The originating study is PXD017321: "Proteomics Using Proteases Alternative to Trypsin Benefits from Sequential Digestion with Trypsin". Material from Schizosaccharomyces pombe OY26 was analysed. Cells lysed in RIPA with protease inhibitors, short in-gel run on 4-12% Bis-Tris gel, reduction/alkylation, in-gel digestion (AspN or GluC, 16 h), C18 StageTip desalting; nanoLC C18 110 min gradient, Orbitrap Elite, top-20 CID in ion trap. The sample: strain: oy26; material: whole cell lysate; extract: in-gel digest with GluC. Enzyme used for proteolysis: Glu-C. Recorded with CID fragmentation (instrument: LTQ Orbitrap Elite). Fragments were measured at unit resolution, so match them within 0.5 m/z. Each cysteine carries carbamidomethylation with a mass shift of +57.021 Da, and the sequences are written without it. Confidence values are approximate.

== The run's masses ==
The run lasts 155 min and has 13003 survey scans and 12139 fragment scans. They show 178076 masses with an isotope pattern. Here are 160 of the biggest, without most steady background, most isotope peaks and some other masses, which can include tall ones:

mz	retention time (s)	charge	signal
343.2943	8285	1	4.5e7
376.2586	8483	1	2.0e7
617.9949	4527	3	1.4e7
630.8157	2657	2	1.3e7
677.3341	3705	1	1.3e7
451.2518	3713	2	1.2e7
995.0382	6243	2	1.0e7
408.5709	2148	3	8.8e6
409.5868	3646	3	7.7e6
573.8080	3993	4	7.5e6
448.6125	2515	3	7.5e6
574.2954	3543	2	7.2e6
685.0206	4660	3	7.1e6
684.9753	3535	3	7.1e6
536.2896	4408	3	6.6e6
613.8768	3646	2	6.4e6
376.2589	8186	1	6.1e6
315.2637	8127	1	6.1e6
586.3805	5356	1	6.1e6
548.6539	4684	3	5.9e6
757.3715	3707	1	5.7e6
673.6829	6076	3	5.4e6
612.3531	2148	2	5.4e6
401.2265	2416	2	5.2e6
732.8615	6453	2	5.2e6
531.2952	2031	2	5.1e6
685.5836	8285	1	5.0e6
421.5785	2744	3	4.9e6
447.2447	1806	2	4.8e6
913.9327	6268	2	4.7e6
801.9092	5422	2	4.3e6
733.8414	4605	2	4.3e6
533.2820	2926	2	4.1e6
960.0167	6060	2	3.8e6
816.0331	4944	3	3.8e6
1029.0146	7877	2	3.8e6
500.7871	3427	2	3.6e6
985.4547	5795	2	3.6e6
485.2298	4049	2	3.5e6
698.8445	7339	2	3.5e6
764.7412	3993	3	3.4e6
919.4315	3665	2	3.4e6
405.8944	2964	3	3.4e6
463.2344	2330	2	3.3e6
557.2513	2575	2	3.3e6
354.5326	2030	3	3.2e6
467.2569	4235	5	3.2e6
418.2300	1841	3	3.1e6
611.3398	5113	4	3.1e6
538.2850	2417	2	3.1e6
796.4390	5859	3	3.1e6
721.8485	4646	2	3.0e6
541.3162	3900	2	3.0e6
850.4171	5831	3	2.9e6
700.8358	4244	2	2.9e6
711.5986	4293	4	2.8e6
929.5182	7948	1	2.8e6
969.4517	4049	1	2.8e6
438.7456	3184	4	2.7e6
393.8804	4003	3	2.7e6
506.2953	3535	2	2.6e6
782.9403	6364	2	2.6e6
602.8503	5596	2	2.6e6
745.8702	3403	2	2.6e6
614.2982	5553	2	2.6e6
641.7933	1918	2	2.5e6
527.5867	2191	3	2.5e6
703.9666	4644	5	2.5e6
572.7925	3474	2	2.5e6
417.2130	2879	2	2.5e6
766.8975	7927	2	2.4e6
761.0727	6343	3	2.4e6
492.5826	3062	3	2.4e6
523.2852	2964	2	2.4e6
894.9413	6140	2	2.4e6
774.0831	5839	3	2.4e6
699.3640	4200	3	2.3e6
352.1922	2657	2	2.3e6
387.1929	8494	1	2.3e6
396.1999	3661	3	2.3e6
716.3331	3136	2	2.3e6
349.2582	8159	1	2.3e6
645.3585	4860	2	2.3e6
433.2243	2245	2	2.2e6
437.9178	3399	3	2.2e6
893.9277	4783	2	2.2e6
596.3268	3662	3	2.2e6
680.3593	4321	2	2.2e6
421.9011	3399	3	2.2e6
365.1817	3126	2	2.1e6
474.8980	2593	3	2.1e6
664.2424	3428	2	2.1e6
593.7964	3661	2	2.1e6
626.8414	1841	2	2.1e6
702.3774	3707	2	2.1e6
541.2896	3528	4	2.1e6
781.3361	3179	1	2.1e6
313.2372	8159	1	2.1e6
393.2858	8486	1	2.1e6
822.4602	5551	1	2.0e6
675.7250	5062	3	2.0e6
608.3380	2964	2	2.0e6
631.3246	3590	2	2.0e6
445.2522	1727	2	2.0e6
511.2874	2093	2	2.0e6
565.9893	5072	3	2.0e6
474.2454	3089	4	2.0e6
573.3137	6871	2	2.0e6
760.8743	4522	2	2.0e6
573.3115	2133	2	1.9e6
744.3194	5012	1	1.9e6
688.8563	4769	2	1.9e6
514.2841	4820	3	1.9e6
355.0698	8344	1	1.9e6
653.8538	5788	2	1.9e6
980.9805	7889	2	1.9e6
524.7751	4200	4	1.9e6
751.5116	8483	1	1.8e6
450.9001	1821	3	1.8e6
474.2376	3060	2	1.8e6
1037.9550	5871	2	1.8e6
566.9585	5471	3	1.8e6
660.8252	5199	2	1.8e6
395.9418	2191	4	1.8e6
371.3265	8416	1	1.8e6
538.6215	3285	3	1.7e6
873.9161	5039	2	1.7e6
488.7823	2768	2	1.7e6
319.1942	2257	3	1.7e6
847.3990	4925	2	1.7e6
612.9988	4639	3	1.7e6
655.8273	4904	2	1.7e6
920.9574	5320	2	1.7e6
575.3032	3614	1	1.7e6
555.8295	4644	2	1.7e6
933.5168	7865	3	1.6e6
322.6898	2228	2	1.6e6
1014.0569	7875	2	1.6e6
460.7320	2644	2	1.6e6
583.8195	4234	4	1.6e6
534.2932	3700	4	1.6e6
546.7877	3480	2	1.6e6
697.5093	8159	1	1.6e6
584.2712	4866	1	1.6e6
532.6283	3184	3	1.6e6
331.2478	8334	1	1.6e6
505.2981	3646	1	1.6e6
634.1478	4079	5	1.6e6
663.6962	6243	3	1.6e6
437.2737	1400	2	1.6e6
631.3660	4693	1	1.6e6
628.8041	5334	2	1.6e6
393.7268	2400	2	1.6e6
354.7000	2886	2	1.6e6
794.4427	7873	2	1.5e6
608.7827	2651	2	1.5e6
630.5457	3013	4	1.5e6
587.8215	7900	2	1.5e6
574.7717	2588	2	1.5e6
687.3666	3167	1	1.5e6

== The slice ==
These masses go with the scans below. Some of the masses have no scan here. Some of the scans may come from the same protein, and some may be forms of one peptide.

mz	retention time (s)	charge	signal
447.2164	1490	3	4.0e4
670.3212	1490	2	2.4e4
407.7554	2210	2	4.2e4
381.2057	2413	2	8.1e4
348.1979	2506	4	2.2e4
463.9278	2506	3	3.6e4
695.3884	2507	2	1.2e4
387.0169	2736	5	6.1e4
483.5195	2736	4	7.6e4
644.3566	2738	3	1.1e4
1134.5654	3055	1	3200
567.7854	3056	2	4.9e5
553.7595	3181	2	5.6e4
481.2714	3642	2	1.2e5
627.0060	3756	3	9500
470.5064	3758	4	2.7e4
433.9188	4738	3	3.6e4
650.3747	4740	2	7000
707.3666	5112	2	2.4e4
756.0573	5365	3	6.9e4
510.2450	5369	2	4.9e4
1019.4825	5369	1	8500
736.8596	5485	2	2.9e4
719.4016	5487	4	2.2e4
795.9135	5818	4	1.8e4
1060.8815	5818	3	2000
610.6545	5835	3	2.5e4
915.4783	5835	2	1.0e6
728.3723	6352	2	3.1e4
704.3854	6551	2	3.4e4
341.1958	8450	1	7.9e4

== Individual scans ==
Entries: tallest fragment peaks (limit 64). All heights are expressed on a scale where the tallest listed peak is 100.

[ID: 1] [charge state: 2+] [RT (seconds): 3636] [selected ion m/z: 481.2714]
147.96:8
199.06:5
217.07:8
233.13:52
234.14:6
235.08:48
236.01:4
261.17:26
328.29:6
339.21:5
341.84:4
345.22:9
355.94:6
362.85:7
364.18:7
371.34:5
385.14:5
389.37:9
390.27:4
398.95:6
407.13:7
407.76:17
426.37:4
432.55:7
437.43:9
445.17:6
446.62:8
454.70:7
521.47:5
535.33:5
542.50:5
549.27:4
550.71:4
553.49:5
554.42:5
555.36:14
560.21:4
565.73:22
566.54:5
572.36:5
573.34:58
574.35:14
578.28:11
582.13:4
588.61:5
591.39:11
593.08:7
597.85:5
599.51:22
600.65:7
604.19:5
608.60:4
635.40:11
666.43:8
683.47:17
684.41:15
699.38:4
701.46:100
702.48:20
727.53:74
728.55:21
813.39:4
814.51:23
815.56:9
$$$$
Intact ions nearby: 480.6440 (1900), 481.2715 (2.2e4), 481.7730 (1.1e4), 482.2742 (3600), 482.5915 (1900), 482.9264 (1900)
Candidate peptides: {"FLKPIQSE": "very strong, 99%"}
Assigned peaks: 701.46 is y6; 727.53 is b6; 573.34 is y5; 233.13 is a2; 235.08 is y2; 261.17 is b2; 814.51 is y7 or b7; 599.51 is b5; 728.55 is b6 13C; 702.48 is y6 13C; 683.47 is y6-H2O; 407.76 is y7^2 or b7^2; 555.36 is y5-H2O; 574.35 is y5 13C; 389.37 is b3; 345.22 is y3-H2O; 217.07 is y2-H2O; 147.96 is y1; 600.65 is b5 13C; 371.34 is b3-H2O

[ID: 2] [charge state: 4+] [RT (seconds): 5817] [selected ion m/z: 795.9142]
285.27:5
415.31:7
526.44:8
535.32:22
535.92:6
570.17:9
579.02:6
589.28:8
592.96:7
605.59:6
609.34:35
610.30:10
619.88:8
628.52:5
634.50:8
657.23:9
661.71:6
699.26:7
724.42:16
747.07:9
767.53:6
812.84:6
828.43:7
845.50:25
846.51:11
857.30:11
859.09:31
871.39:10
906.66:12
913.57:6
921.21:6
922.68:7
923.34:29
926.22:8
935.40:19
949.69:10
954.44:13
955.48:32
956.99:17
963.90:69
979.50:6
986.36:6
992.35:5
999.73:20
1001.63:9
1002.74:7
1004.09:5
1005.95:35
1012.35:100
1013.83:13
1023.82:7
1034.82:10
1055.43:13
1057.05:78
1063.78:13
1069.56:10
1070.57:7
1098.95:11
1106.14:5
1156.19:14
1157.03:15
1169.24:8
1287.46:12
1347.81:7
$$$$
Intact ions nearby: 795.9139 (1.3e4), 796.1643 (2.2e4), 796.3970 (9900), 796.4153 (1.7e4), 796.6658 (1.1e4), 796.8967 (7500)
Candidate peptides: {"KAAQTVFVPLTVGGGIRDVSDPDGTFHPAVE": "very strong, 99%"}
Assigned peaks: 1057.05 is b21^2; 963.90 is y19^2; 955.48 is b19^2; 845.50 is b8; 535.32 is y10^2; 935.40 is y18^2; 954.44 is y19-H2O^2 or y9-H2O; 1063.78 is y21^2; 1055.43 is b10; 846.51 is b8 13C; 857.30 is y8; 1069.56 is y10; 747.07 is y22^3; 657.23 is b13^2; 699.26 is y6; 592.96 is y11^2; 1070.57 is y10 13C; 415.31 is y4; 579.02 is b11^2; 628.52 is b12^2

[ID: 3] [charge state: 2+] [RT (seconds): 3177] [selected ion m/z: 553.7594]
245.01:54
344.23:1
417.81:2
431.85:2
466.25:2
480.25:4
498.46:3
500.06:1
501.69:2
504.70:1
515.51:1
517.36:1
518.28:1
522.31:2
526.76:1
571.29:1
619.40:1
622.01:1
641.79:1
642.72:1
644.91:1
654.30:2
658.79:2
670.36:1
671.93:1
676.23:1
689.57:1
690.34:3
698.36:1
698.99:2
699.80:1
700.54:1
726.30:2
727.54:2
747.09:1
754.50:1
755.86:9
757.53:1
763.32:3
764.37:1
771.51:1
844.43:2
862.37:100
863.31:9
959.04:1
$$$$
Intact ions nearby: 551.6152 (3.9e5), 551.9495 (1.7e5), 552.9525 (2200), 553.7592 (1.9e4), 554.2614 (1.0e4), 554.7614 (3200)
Candidate peptides: {"GDYAERAVPE": "very strong, 99%"}
Assigned peaks: 862.37 is b8; 245.01 is y2; 863.31 is b8 13C; 480.25 is b9^2; 763.32 is b7; 431.85 is b8^2; 764.37 is b7 13C

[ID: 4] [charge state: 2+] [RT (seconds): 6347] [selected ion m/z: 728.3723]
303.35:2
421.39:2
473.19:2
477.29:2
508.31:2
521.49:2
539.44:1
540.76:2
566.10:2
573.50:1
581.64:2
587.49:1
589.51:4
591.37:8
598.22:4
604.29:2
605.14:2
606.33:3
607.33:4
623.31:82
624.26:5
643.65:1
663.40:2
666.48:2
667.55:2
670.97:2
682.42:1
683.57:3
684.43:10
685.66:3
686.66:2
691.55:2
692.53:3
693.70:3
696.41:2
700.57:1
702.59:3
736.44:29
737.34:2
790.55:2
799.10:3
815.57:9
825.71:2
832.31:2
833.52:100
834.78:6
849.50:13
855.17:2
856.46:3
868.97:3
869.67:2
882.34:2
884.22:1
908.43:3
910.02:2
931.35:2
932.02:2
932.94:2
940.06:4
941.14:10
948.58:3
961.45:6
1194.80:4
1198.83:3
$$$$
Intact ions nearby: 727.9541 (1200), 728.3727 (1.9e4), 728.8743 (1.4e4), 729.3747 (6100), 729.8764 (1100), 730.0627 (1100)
Candidate peptides: {"[Acetyl]-SKYSVLLPTYNE": "very strong, 99%"}
Assigned peaks: 833.52 is b7; 623.31 is y5; 736.44 is y6; 849.50 is y7; 815.57 is b7-H2O; 624.26 is y5 13C; 607.33 is b5; 1194.80 is b10; 606.33 is y5-NH3; 692.53 is a6; 948.58 is y8; 702.59 is b6-H2O; 737.34 is y6 13C

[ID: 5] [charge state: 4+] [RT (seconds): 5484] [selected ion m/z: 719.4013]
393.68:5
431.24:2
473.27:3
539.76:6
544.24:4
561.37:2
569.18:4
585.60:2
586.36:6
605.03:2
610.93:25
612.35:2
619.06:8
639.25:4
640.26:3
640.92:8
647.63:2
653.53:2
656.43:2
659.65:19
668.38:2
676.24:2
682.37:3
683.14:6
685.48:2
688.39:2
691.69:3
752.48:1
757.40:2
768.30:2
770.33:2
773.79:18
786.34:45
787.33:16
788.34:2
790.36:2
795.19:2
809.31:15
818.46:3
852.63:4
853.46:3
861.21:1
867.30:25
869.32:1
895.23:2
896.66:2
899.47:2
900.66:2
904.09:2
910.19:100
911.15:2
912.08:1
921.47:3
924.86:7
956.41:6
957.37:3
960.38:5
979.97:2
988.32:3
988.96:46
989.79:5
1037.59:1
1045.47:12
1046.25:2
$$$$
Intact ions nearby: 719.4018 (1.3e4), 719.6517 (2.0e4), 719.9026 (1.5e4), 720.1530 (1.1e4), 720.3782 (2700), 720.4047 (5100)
Candidate peptides: {"LVRLVKNSVNIPVIASSGAGIPQHFEE": "strong, 90%"}
Assigned peaks: 910.19 is b26^3; 988.96 is b20^2; 786.34 is y6; 867.30 is y17-H2O^2 or b25^3; 659.65 is b20^3; 773.79 is b14^2; 787.33 is y6 13C; 809.31 is b15^2; 1045.47 is b21^2; 956.41 is y8; 852.63 is b16^2; 957.37 is y8 13C; 899.47 is y7; 768.30 is y6-H2O

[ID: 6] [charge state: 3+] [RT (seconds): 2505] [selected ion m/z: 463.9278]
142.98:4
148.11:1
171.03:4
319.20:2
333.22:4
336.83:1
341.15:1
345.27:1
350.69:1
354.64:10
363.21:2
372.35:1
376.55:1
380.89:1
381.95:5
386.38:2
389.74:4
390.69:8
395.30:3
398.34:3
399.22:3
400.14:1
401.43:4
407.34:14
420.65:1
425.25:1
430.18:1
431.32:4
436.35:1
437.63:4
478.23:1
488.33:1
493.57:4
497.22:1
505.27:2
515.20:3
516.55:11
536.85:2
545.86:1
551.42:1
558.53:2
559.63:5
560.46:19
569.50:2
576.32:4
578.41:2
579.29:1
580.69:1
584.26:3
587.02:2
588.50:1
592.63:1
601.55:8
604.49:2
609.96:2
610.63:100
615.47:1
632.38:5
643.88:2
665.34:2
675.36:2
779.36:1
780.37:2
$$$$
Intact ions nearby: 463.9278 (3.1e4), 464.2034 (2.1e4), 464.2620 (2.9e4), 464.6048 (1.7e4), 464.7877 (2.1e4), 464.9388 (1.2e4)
Candidate peptides: {"GITSGLRKVDKSE": "very strong, 98%"}
Assigned peaks: 610.63 is y11^2; 407.34 is b8^2 or y11^3; 516.55 is y9^2; 431.32 is y7^2; 171.03 is b2

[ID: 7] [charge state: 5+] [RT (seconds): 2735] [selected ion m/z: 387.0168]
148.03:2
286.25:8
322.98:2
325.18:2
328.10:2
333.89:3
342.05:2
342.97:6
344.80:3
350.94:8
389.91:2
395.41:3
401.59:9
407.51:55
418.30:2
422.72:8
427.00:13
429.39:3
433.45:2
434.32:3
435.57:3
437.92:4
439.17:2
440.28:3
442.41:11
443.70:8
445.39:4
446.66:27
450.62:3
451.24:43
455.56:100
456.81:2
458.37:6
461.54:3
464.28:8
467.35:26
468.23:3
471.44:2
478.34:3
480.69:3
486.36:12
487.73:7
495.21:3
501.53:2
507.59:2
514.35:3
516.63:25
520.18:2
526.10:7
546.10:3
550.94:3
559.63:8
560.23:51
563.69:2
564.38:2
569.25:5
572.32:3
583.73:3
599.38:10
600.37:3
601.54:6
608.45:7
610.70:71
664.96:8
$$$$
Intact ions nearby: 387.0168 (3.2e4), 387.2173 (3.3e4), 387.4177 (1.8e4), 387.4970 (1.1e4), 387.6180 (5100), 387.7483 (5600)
Candidate peptides: {"INKGEGITSGLRKVDKSE": "very strong, 99%"}
Assigned peaks: 610.70 is y11^2; 407.51 is y11^3 or b8^2; 560.23 is y10^2; 516.63 is y9^2; 599.38 is b6; 464.28 is y13^3; 600.37 is b6 13C; 478.34 is y4; 148.03 is y1

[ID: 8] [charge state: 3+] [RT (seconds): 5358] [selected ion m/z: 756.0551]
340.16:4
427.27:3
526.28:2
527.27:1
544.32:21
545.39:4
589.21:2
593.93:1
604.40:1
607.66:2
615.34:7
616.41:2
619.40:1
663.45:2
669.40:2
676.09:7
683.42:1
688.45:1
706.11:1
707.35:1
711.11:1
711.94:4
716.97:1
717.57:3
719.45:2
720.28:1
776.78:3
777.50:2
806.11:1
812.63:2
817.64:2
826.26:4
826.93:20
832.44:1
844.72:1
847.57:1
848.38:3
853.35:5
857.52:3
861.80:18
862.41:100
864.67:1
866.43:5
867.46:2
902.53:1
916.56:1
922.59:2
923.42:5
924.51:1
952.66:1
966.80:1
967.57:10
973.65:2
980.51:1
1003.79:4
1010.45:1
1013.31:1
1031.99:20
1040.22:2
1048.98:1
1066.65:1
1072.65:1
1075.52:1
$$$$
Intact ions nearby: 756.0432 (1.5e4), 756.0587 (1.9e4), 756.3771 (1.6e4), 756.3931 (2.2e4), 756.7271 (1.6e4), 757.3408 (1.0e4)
Candidate peptides: {"LHGESQDVGSKVISDVAPLESV": "very strong, 99%"}
Assigned peaks: 862.41 is b17^2; 544.32 is y5; 1031.99 is b20^2; 615.34 is y6; 676.09 is b13^2; 866.43 is b8; 923.42 is b9; 545.39 is y5 13C; 848.38 is b8-H2O; 663.45 is y13-H2O^2; 616.41 is y6 13C; 526.28 is y5-H2O; 867.46 is b8 13C; 924.51 is b9 13C

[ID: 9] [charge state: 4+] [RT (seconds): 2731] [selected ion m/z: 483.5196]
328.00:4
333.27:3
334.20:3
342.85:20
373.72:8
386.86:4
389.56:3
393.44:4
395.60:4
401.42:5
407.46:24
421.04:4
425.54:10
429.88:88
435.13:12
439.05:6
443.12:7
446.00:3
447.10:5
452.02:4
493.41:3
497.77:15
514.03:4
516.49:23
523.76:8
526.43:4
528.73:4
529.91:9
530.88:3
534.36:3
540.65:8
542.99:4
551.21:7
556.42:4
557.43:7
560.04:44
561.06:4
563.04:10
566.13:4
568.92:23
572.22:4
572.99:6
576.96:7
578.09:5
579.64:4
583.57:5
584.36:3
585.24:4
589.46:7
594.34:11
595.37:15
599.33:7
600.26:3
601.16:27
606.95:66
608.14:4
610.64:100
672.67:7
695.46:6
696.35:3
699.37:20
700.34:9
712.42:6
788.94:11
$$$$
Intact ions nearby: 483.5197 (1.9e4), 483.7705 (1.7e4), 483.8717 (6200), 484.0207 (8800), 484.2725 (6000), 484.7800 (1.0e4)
Same neutral mass as scan 7, in a different charge state and at about the same time. Shared peaks include that scan's b6, y9^2, y10^2 and y11^2.
Candidate peptides: {"INKGEGITSGLRKVDKSE": "very strong, 99%"}
Assigned peaks: 610.64 is y11^2; 606.95 is y17^3; 560.04 is y10^2; 407.46 is b8^2 or y11^3; 568.92 is y16^3; 516.49 is y9^2; 523.76 is b15^3; 599.33 is b6; 712.42 is b7; 600.26 is b6 13C

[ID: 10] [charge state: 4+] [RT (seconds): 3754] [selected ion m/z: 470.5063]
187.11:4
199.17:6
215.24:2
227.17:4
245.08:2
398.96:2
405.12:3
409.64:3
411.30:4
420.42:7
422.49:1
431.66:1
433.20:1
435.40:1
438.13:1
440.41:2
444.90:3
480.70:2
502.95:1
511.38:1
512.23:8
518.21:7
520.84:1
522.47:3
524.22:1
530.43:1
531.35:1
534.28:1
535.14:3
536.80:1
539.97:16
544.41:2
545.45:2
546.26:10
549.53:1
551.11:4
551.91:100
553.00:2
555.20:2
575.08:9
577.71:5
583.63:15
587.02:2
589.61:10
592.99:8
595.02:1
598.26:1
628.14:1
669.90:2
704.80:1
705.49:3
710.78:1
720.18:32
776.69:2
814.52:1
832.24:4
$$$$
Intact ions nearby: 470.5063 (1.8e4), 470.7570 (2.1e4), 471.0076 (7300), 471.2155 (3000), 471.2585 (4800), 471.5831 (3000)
Candidate peptides: {"LLTITNIRDEHRTAPE": "strong, 90%"}
Assigned peaks: 551.91 is y14^3; 720.18 is y12^2; 539.97 is b14-H2O^3 or b14-NH3^3; 589.61 is y15^3; 420.42 is y7^2; 199.17 is a2; 245.08 is y2; 555.20 is y5-H2O; 776.69 is y13^2

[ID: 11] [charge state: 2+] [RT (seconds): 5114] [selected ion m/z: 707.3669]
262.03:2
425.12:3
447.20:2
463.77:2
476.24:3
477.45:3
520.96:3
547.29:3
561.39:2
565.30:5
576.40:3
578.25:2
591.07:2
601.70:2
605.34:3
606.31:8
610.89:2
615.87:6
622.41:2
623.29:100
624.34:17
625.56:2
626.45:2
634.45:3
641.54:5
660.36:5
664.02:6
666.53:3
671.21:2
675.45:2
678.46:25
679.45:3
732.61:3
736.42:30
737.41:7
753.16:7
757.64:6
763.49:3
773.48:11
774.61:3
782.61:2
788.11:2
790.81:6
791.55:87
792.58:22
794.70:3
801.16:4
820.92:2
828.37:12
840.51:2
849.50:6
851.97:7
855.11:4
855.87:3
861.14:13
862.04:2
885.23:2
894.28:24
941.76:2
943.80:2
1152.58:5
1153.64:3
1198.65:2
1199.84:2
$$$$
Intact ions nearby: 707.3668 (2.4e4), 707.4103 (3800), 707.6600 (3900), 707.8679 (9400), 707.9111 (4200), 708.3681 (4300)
Against scan 4, this peptide measures about 42.01 Da lighter. Shared peaks include that scan's y5, y6 and y7. Moved by the same mass: that scan's b5 to 565.30, b7 to 791.55.
Candidate peptides: {"SKYSVLLPTYNE": "very strong, 99%"}
Assigned peaks: 623.29 is y5; 791.55 is b7; 736.42 is y6; 678.46 is b6; 792.58 is b7 13C; 624.34 is y5 13C; 773.48 is b7-H2O; 606.31 is y5-NH3; 737.41 is y6 13C; 849.50 is y7; 565.30 is b5; 660.36 is b6-H2O; 679.45 is b6 13C; 547.29 is b5-H2O; 763.49 is a7; 605.34 is y5-H2O; 1198.65 is y10; 1199.84 is y10 13C

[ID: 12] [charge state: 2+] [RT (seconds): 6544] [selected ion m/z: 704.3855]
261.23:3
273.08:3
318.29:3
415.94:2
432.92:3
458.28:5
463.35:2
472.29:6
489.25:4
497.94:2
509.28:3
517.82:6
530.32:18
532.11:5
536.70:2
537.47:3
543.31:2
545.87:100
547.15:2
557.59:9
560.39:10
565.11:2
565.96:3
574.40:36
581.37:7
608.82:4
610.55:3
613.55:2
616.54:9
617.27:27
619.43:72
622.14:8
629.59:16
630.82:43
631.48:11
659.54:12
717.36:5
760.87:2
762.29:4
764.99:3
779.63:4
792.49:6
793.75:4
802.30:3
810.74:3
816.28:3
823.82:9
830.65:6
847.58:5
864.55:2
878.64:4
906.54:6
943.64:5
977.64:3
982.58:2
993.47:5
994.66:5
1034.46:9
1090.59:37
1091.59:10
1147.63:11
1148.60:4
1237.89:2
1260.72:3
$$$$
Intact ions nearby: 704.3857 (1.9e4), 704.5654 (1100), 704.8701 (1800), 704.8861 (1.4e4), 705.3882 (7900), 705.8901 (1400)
Candidate peptides: {"GIFPSNYVRLLE": "very strong, 99%"}
Assigned peaks: 545.87 is y9^2; 619.43 is y10^2; 630.82 is b11^2; 1090.59 is y9; 574.40 is b10^2; 530.32 is y4; 629.59 is y5; 1147.63 is b10; 1091.59 is y9 13C; 1034.46 is b9; 792.49 is y6; 906.54 is y7; 993.47 is y8; 1148.60 is b10 13C; 762.29 is b7-NH3; 318.29 is b3; 1260.72 is b11; 261.23 is y2

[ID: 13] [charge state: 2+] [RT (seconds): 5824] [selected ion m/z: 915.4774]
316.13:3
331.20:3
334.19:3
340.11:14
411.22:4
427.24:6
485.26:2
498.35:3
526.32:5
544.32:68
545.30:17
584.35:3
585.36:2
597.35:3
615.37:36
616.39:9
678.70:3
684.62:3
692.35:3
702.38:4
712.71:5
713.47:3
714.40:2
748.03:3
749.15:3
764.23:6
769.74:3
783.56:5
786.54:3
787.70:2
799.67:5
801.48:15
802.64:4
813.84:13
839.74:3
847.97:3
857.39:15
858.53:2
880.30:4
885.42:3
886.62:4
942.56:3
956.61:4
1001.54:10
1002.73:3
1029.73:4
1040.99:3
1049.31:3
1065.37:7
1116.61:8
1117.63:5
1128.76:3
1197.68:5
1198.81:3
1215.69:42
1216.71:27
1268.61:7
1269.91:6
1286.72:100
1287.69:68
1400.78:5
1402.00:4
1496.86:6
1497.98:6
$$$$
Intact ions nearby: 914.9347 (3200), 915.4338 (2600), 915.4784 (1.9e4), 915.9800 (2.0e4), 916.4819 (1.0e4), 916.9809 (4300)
Against scan 8, this peptide measures about 436.20 Da lighter. Shared peaks include scan 8's y5 and y6. Shifted by that mass, divided by the ion's charge: that scan's b20^2 to 813.84 (b16^2 here).
Candidate peptides: {"SQDVGSKVISDVAPLESV": "very strong, 99%"}
Assigned peaks: 1286.72 is b13; 544.32 is y5; 1287.69 is b13 13C; 1215.69 is b12; 615.37 is y6; 1216.71 is b12 13C; 545.30 is y5 13C; 801.48 is b8; 857.39 is b17^2; 813.84 is b16^2; 1001.54 is b10; 616.39 is y6 13C; 1116.61 is b11; 1268.61 is b13-H2O; 1496.86 is b15; 1497.98 is b15 13C; 526.32 is y5-H2O; 1117.63 is b11 13C; 1197.68 is b12-H2O; 783.56 is b8-H2O; 1400.78 is y14; 802.64 is b8 13C; 1029.73 is y10; 702.38 is b7; 316.13 is y3-H2O; 597.35 is y6-H2O; 331.20 is b3; 1198.81 is b12-H2O 13C; 1128.76 is y11; 1002.73 is b10 13C; 334.19 is y3

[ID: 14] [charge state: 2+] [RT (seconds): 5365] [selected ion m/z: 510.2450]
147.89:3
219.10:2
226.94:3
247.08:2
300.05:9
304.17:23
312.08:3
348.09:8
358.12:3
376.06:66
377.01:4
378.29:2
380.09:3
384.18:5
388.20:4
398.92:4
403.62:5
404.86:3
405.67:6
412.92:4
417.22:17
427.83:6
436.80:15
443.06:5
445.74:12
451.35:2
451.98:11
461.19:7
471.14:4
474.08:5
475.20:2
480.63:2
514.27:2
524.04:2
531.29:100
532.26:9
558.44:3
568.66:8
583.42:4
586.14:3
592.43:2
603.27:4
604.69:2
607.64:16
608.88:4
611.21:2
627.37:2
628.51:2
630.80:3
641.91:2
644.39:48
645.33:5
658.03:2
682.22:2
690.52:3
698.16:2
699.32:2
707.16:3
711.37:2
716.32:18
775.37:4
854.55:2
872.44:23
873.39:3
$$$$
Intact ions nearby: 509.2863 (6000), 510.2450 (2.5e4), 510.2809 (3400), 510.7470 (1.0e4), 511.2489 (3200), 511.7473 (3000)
Candidate peptides: {"[Acetyl]-SDMINIRE": "very strong, 99%"}
Assigned peaks: 531.29 is y4; 376.06 is b3; 644.39 is y5; 872.44 is b7; 304.17 is y2; 716.32 is b6; 417.22 is y3; 436.80 is b7^2 or y7-H2O^2; 445.74 is y7^2; 532.26 is y4 13C; 348.09 is a3; 461.19 is a4; 645.33 is y5 13C; 603.27 is b5; 471.14 is b4-H2O; 775.37 is y6; 377.01 is b3 13C; 388.20 is y6^2; 358.12 is b3-H2O; 586.14 is b5-NH3; 699.32 is b6-NH3; 627.37 is y5-NH3

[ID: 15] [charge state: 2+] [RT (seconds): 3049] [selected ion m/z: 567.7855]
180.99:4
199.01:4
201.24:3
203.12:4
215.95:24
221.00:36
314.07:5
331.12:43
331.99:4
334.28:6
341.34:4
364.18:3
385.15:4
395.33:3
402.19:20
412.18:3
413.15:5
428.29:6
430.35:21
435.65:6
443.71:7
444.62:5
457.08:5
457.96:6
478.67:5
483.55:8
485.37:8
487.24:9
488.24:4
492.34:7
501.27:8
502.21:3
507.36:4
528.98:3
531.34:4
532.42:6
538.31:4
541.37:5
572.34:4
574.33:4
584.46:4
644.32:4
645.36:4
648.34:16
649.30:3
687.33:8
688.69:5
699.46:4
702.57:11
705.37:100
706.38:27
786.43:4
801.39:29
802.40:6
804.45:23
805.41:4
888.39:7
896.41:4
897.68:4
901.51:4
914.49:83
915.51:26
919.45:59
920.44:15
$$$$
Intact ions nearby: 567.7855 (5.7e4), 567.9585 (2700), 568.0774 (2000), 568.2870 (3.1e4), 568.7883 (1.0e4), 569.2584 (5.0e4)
Against scan 13, this peptide measures about 695.38 Da lighter. Shared peaks include that scan's b3 and b8. Shifted by that mass: scan 13's y10 to 334.28 (y3 here), y14 to 705.37 (y7 here).
Candidate peptides: {"SQDVGSKVISD": "very strong, 99%"}
Assigned peaks: 705.37 is y7; 914.49 is b9; 919.45 is y9; 331.12 is b3; 221.00 is y2; 801.39 is b8; 706.38 is y7 13C; 915.51 is b9 13C; 215.95 is b2; 804.45 is y8; 430.35 is b4; 402.19 is a4; 648.34 is y6; 920.44 is y9 13C; 487.24 is b5; 687.33 is y7-H2O; 802.40 is b8 13C; 334.28 is y3; 314.07 is b3-NH3; 413.15 is b4-NH3; 896.41 is b9-H2O; 199.01 is b2-NH3; 901.51 is y9-H2O; 574.33 is b6; 203.12 is y2-H2O; 786.43 is y8-H2O; 805.41 is y8 13C; 488.24 is b5 13C; 649.30 is y6 13C; 412.18 is b4-H2O

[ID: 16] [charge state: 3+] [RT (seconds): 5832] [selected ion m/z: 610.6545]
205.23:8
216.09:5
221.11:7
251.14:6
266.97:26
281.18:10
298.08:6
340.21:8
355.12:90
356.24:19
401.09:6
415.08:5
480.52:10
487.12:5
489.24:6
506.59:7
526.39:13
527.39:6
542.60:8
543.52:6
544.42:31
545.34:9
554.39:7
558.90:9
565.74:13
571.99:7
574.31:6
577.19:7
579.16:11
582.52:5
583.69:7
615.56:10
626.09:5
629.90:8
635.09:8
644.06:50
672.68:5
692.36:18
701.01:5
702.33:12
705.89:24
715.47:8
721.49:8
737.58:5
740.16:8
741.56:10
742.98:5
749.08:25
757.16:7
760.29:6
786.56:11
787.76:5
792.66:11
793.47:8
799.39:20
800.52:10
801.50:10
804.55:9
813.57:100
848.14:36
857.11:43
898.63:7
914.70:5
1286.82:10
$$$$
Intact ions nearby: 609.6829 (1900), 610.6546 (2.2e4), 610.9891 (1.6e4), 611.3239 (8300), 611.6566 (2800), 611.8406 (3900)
The same neutral mass as scan 13, at another charge and at about the same time. Shared peaks include that scan's b7, b13, b16^2, b17^2, y5 and y6.
Candidate peptides: {"SQDVGSKVISDVAPLESV": "very strong, 99%"}
Assigned peaks: 813.57 is b16^2; 644.06 is b13^2; 857.11 is b17^2; 848.14 is b17-H2O^2; 544.42 is y5; 749.08 is b15^2; 526.39 is y5-H2O; 702.33 is b7; 741.56 is y15-H2O^2; 615.56 is y6; 1286.82 is b13; 558.90 is b11^2; 804.55 is b16-H2O^2; 545.34 is y5 13C; 635.09 is b13-H2O^2; 205.23 is y2; 740.16 is b15-H2O^2; 898.63 is y9-H2O; 574.31 is b6; 527.39 is y5-H2O 13C; 216.09 is b2; 672.68 is y13^2; 701.01 is y14^2; 487.12 is b5; 914.70 is b9

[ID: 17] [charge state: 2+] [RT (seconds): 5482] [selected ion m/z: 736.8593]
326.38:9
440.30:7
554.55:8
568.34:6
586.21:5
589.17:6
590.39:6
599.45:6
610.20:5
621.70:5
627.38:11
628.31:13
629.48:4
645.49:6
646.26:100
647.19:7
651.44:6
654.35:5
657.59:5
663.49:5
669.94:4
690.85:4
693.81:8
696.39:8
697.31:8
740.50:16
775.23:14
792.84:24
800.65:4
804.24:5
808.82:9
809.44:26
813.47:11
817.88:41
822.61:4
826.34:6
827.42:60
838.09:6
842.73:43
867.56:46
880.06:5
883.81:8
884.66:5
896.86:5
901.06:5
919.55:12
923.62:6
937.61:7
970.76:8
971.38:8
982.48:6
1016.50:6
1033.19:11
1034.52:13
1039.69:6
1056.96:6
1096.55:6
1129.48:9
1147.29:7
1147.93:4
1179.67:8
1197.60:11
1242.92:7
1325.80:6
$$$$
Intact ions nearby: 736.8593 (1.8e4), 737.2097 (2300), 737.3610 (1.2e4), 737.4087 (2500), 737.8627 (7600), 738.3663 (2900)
Candidate peptides: {"IVIIDDASPDGTQE": "very strong, 99%"}
Assigned peaks: 646.26 is y6; 827.42 is b8; 809.44 is b8-H2O; 740.50 is b7; 628.31 is y6-H2O; 1034.52 is y10; 919.55 is y9; 1197.60 is b12; 326.38 is b3; 1129.48 is y11-H2O; 554.55 is b5; 1179.67 is b12-H2O; 647.19 is y6 13C; 651.44 is b6-H2O; 1325.80 is b13; 1039.69 is b10; 1016.50 is y10-H2O; 1096.55 is b11

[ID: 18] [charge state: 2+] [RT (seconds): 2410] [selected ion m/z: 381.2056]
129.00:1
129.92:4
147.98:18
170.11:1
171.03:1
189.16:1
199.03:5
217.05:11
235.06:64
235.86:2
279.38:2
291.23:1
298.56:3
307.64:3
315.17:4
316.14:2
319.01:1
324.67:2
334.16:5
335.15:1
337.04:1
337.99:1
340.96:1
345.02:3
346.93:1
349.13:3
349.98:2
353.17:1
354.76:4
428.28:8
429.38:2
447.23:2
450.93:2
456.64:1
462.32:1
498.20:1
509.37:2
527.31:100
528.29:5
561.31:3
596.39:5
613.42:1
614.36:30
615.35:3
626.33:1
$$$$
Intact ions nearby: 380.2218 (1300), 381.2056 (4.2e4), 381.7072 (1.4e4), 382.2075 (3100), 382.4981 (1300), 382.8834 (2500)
Candidate peptides: {"AVEKVSE": "weak, 45%", "KGELVSE": "very weak, 35%"}
The evidence is split between these peptides.
Assigned peaks for the leading candidate: 527.31 is b5; 235.06 is y2; 614.36 is b6; 147.98 is y1; 217.05 is y2-H2O; 428.28 is b4; 528.29 is b5 13C; 334.16 is y3; 596.39 is b6-H2O; 615.35 is b6 13C; 429.38 is b4 13C

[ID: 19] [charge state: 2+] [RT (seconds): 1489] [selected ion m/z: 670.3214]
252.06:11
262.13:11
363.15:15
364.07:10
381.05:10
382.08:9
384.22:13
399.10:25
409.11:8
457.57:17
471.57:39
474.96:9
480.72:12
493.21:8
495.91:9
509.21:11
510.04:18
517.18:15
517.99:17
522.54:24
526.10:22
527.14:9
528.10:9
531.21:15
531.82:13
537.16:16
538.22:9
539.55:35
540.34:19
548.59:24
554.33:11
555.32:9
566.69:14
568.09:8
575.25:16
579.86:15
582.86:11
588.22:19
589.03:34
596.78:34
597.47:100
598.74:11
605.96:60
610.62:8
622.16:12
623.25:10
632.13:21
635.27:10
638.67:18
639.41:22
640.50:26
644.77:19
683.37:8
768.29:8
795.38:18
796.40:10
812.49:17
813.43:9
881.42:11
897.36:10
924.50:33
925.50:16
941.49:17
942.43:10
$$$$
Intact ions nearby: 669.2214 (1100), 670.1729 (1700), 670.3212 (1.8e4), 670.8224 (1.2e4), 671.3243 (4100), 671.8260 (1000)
Candidate peptides: {"LRRQEEEHNE": "very strong, 98%"}
Assigned peaks: 471.57 is b7^2; 596.78 is b9^2; 924.50 is b7-NH3; 399.10 is y3; 795.38 is b6-NH3; 812.49 is b6; 941.49 is b7; 925.50 is b7-NH3 13C; 262.13 is y2; 252.06 is b2-H2O; 554.33 is b4; 942.43 is b7 13C; 796.40 is b6-NH3 13C; 813.43 is b6 13C; 683.37 is b5

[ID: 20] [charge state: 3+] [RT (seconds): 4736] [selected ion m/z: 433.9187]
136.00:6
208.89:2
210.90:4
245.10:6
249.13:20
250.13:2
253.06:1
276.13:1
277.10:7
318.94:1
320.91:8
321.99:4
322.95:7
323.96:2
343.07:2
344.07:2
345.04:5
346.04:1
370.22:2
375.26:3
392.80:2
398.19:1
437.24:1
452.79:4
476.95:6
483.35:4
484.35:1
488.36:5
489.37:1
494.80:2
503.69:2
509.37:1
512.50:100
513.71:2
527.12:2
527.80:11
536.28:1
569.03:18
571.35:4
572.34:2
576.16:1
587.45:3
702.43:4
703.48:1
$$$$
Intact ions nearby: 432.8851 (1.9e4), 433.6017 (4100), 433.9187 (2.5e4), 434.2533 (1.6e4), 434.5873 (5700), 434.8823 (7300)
Candidate peptides: {"YLAIHDVLVRT": "very strong, 99%"}
Assigned peaks: 512.50 is y9^2; 249.13 is a2; 569.03 is y10^2; 277.10 is b2; 476.95 is y8^2; 488.36 is y4; 702.43 is y6; 375.26 is y3; 587.45 is y5; 489.37 is y4 13C; 703.48 is y6 13C

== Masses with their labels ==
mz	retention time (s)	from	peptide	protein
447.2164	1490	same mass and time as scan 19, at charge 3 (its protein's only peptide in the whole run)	LRRQEEEHNE	kes1 (rests on one peptide)
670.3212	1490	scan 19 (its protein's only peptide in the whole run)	LRRQEEEHNE	kes1 (rests on one peptide)
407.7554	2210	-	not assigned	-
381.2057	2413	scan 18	AVEKVSE (only a guess)	-
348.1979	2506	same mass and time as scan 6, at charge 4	GITSGLRKVDKSE	cap1
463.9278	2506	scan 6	GITSGLRKVDKSE	cap1
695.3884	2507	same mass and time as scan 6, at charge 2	GITSGLRKVDKSE	cap1
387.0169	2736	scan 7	INKGEGITSGLRKVDKSE	cap1
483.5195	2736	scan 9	INKGEGITSGLRKVDKSE	cap1
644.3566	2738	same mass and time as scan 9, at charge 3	INKGEGITSGLRKVDKSE	cap1
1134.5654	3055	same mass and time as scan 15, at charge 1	SQDVGSKVISD	rps101
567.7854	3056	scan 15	SQDVGSKVISD	rps101
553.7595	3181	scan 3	GDYAERAVPE	cap1
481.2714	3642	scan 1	FLKPIQSE	cap1
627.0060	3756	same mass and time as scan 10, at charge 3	LLTITNIRDEHRTAPE	cap1
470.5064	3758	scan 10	LLTITNIRDEHRTAPE	cap1
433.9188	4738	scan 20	YLAIHDVLVRT	his4
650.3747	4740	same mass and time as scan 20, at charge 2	YLAIHDVLVRT	his4
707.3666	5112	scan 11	SKYSVLLPTYNE	dpm1
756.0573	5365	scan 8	LHGESQDVGSKVISDVAPLESV	rps101
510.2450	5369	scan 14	[Acetyl]-SDMINIRE	cap1
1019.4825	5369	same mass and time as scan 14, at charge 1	[Acetyl]-SDMINIRE	cap1
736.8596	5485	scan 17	IVIIDDASPDGTQE	dpm1
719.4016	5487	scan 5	LVRLVKNSVNIPVIASSGAGIPQHFEE	his4
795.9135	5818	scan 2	KAAQTVFVPLTVGGGIRDVSDPDGTFHPAVE	his4
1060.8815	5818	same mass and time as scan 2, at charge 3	KAAQTVFVPLTVGGGIRDVSDPDGTFHPAVE	his4
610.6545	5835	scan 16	SQDVGSKVISDVAPLESV	rps101
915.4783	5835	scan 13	SQDVGSKVISDVAPLESV	rps101
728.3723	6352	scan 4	[Acetyl]-SKYSVLLPTYNE	dpm1
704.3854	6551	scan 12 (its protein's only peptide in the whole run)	GIFPSNYVRLLE	csh3 (rests on one peptide)
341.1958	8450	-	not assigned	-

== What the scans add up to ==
- Scans 1, 3, 6, 7, 9, 10 and 14: 6 peptides of Adenylyl cyclase-associated protein (cap1, P36621). These scans cover residues 2-9, 168-191, 341-358 and 522-531 of its 551 residues.
- Scans 2, 5 and 20: 3 peptides of Imidazole glycerol phosphate synthase hisHF (his4, O94303). These scans cover residues 310-340, 476-502 and 531-541 of its 541 residues.
- Scans 4, 11 and 17: 2 peptides of Dolichol-phosphate mannosyltransferase (dpm1, O14466). These scans cover residues 2-13 and 37-50 of its 236 residues.
- Scans 8, 13, 15 and 16: 3 peptides of Small ribosomal subunit protein eS1A (rps101, Q09781). These scans cover residues 231-252 of its 252 residues.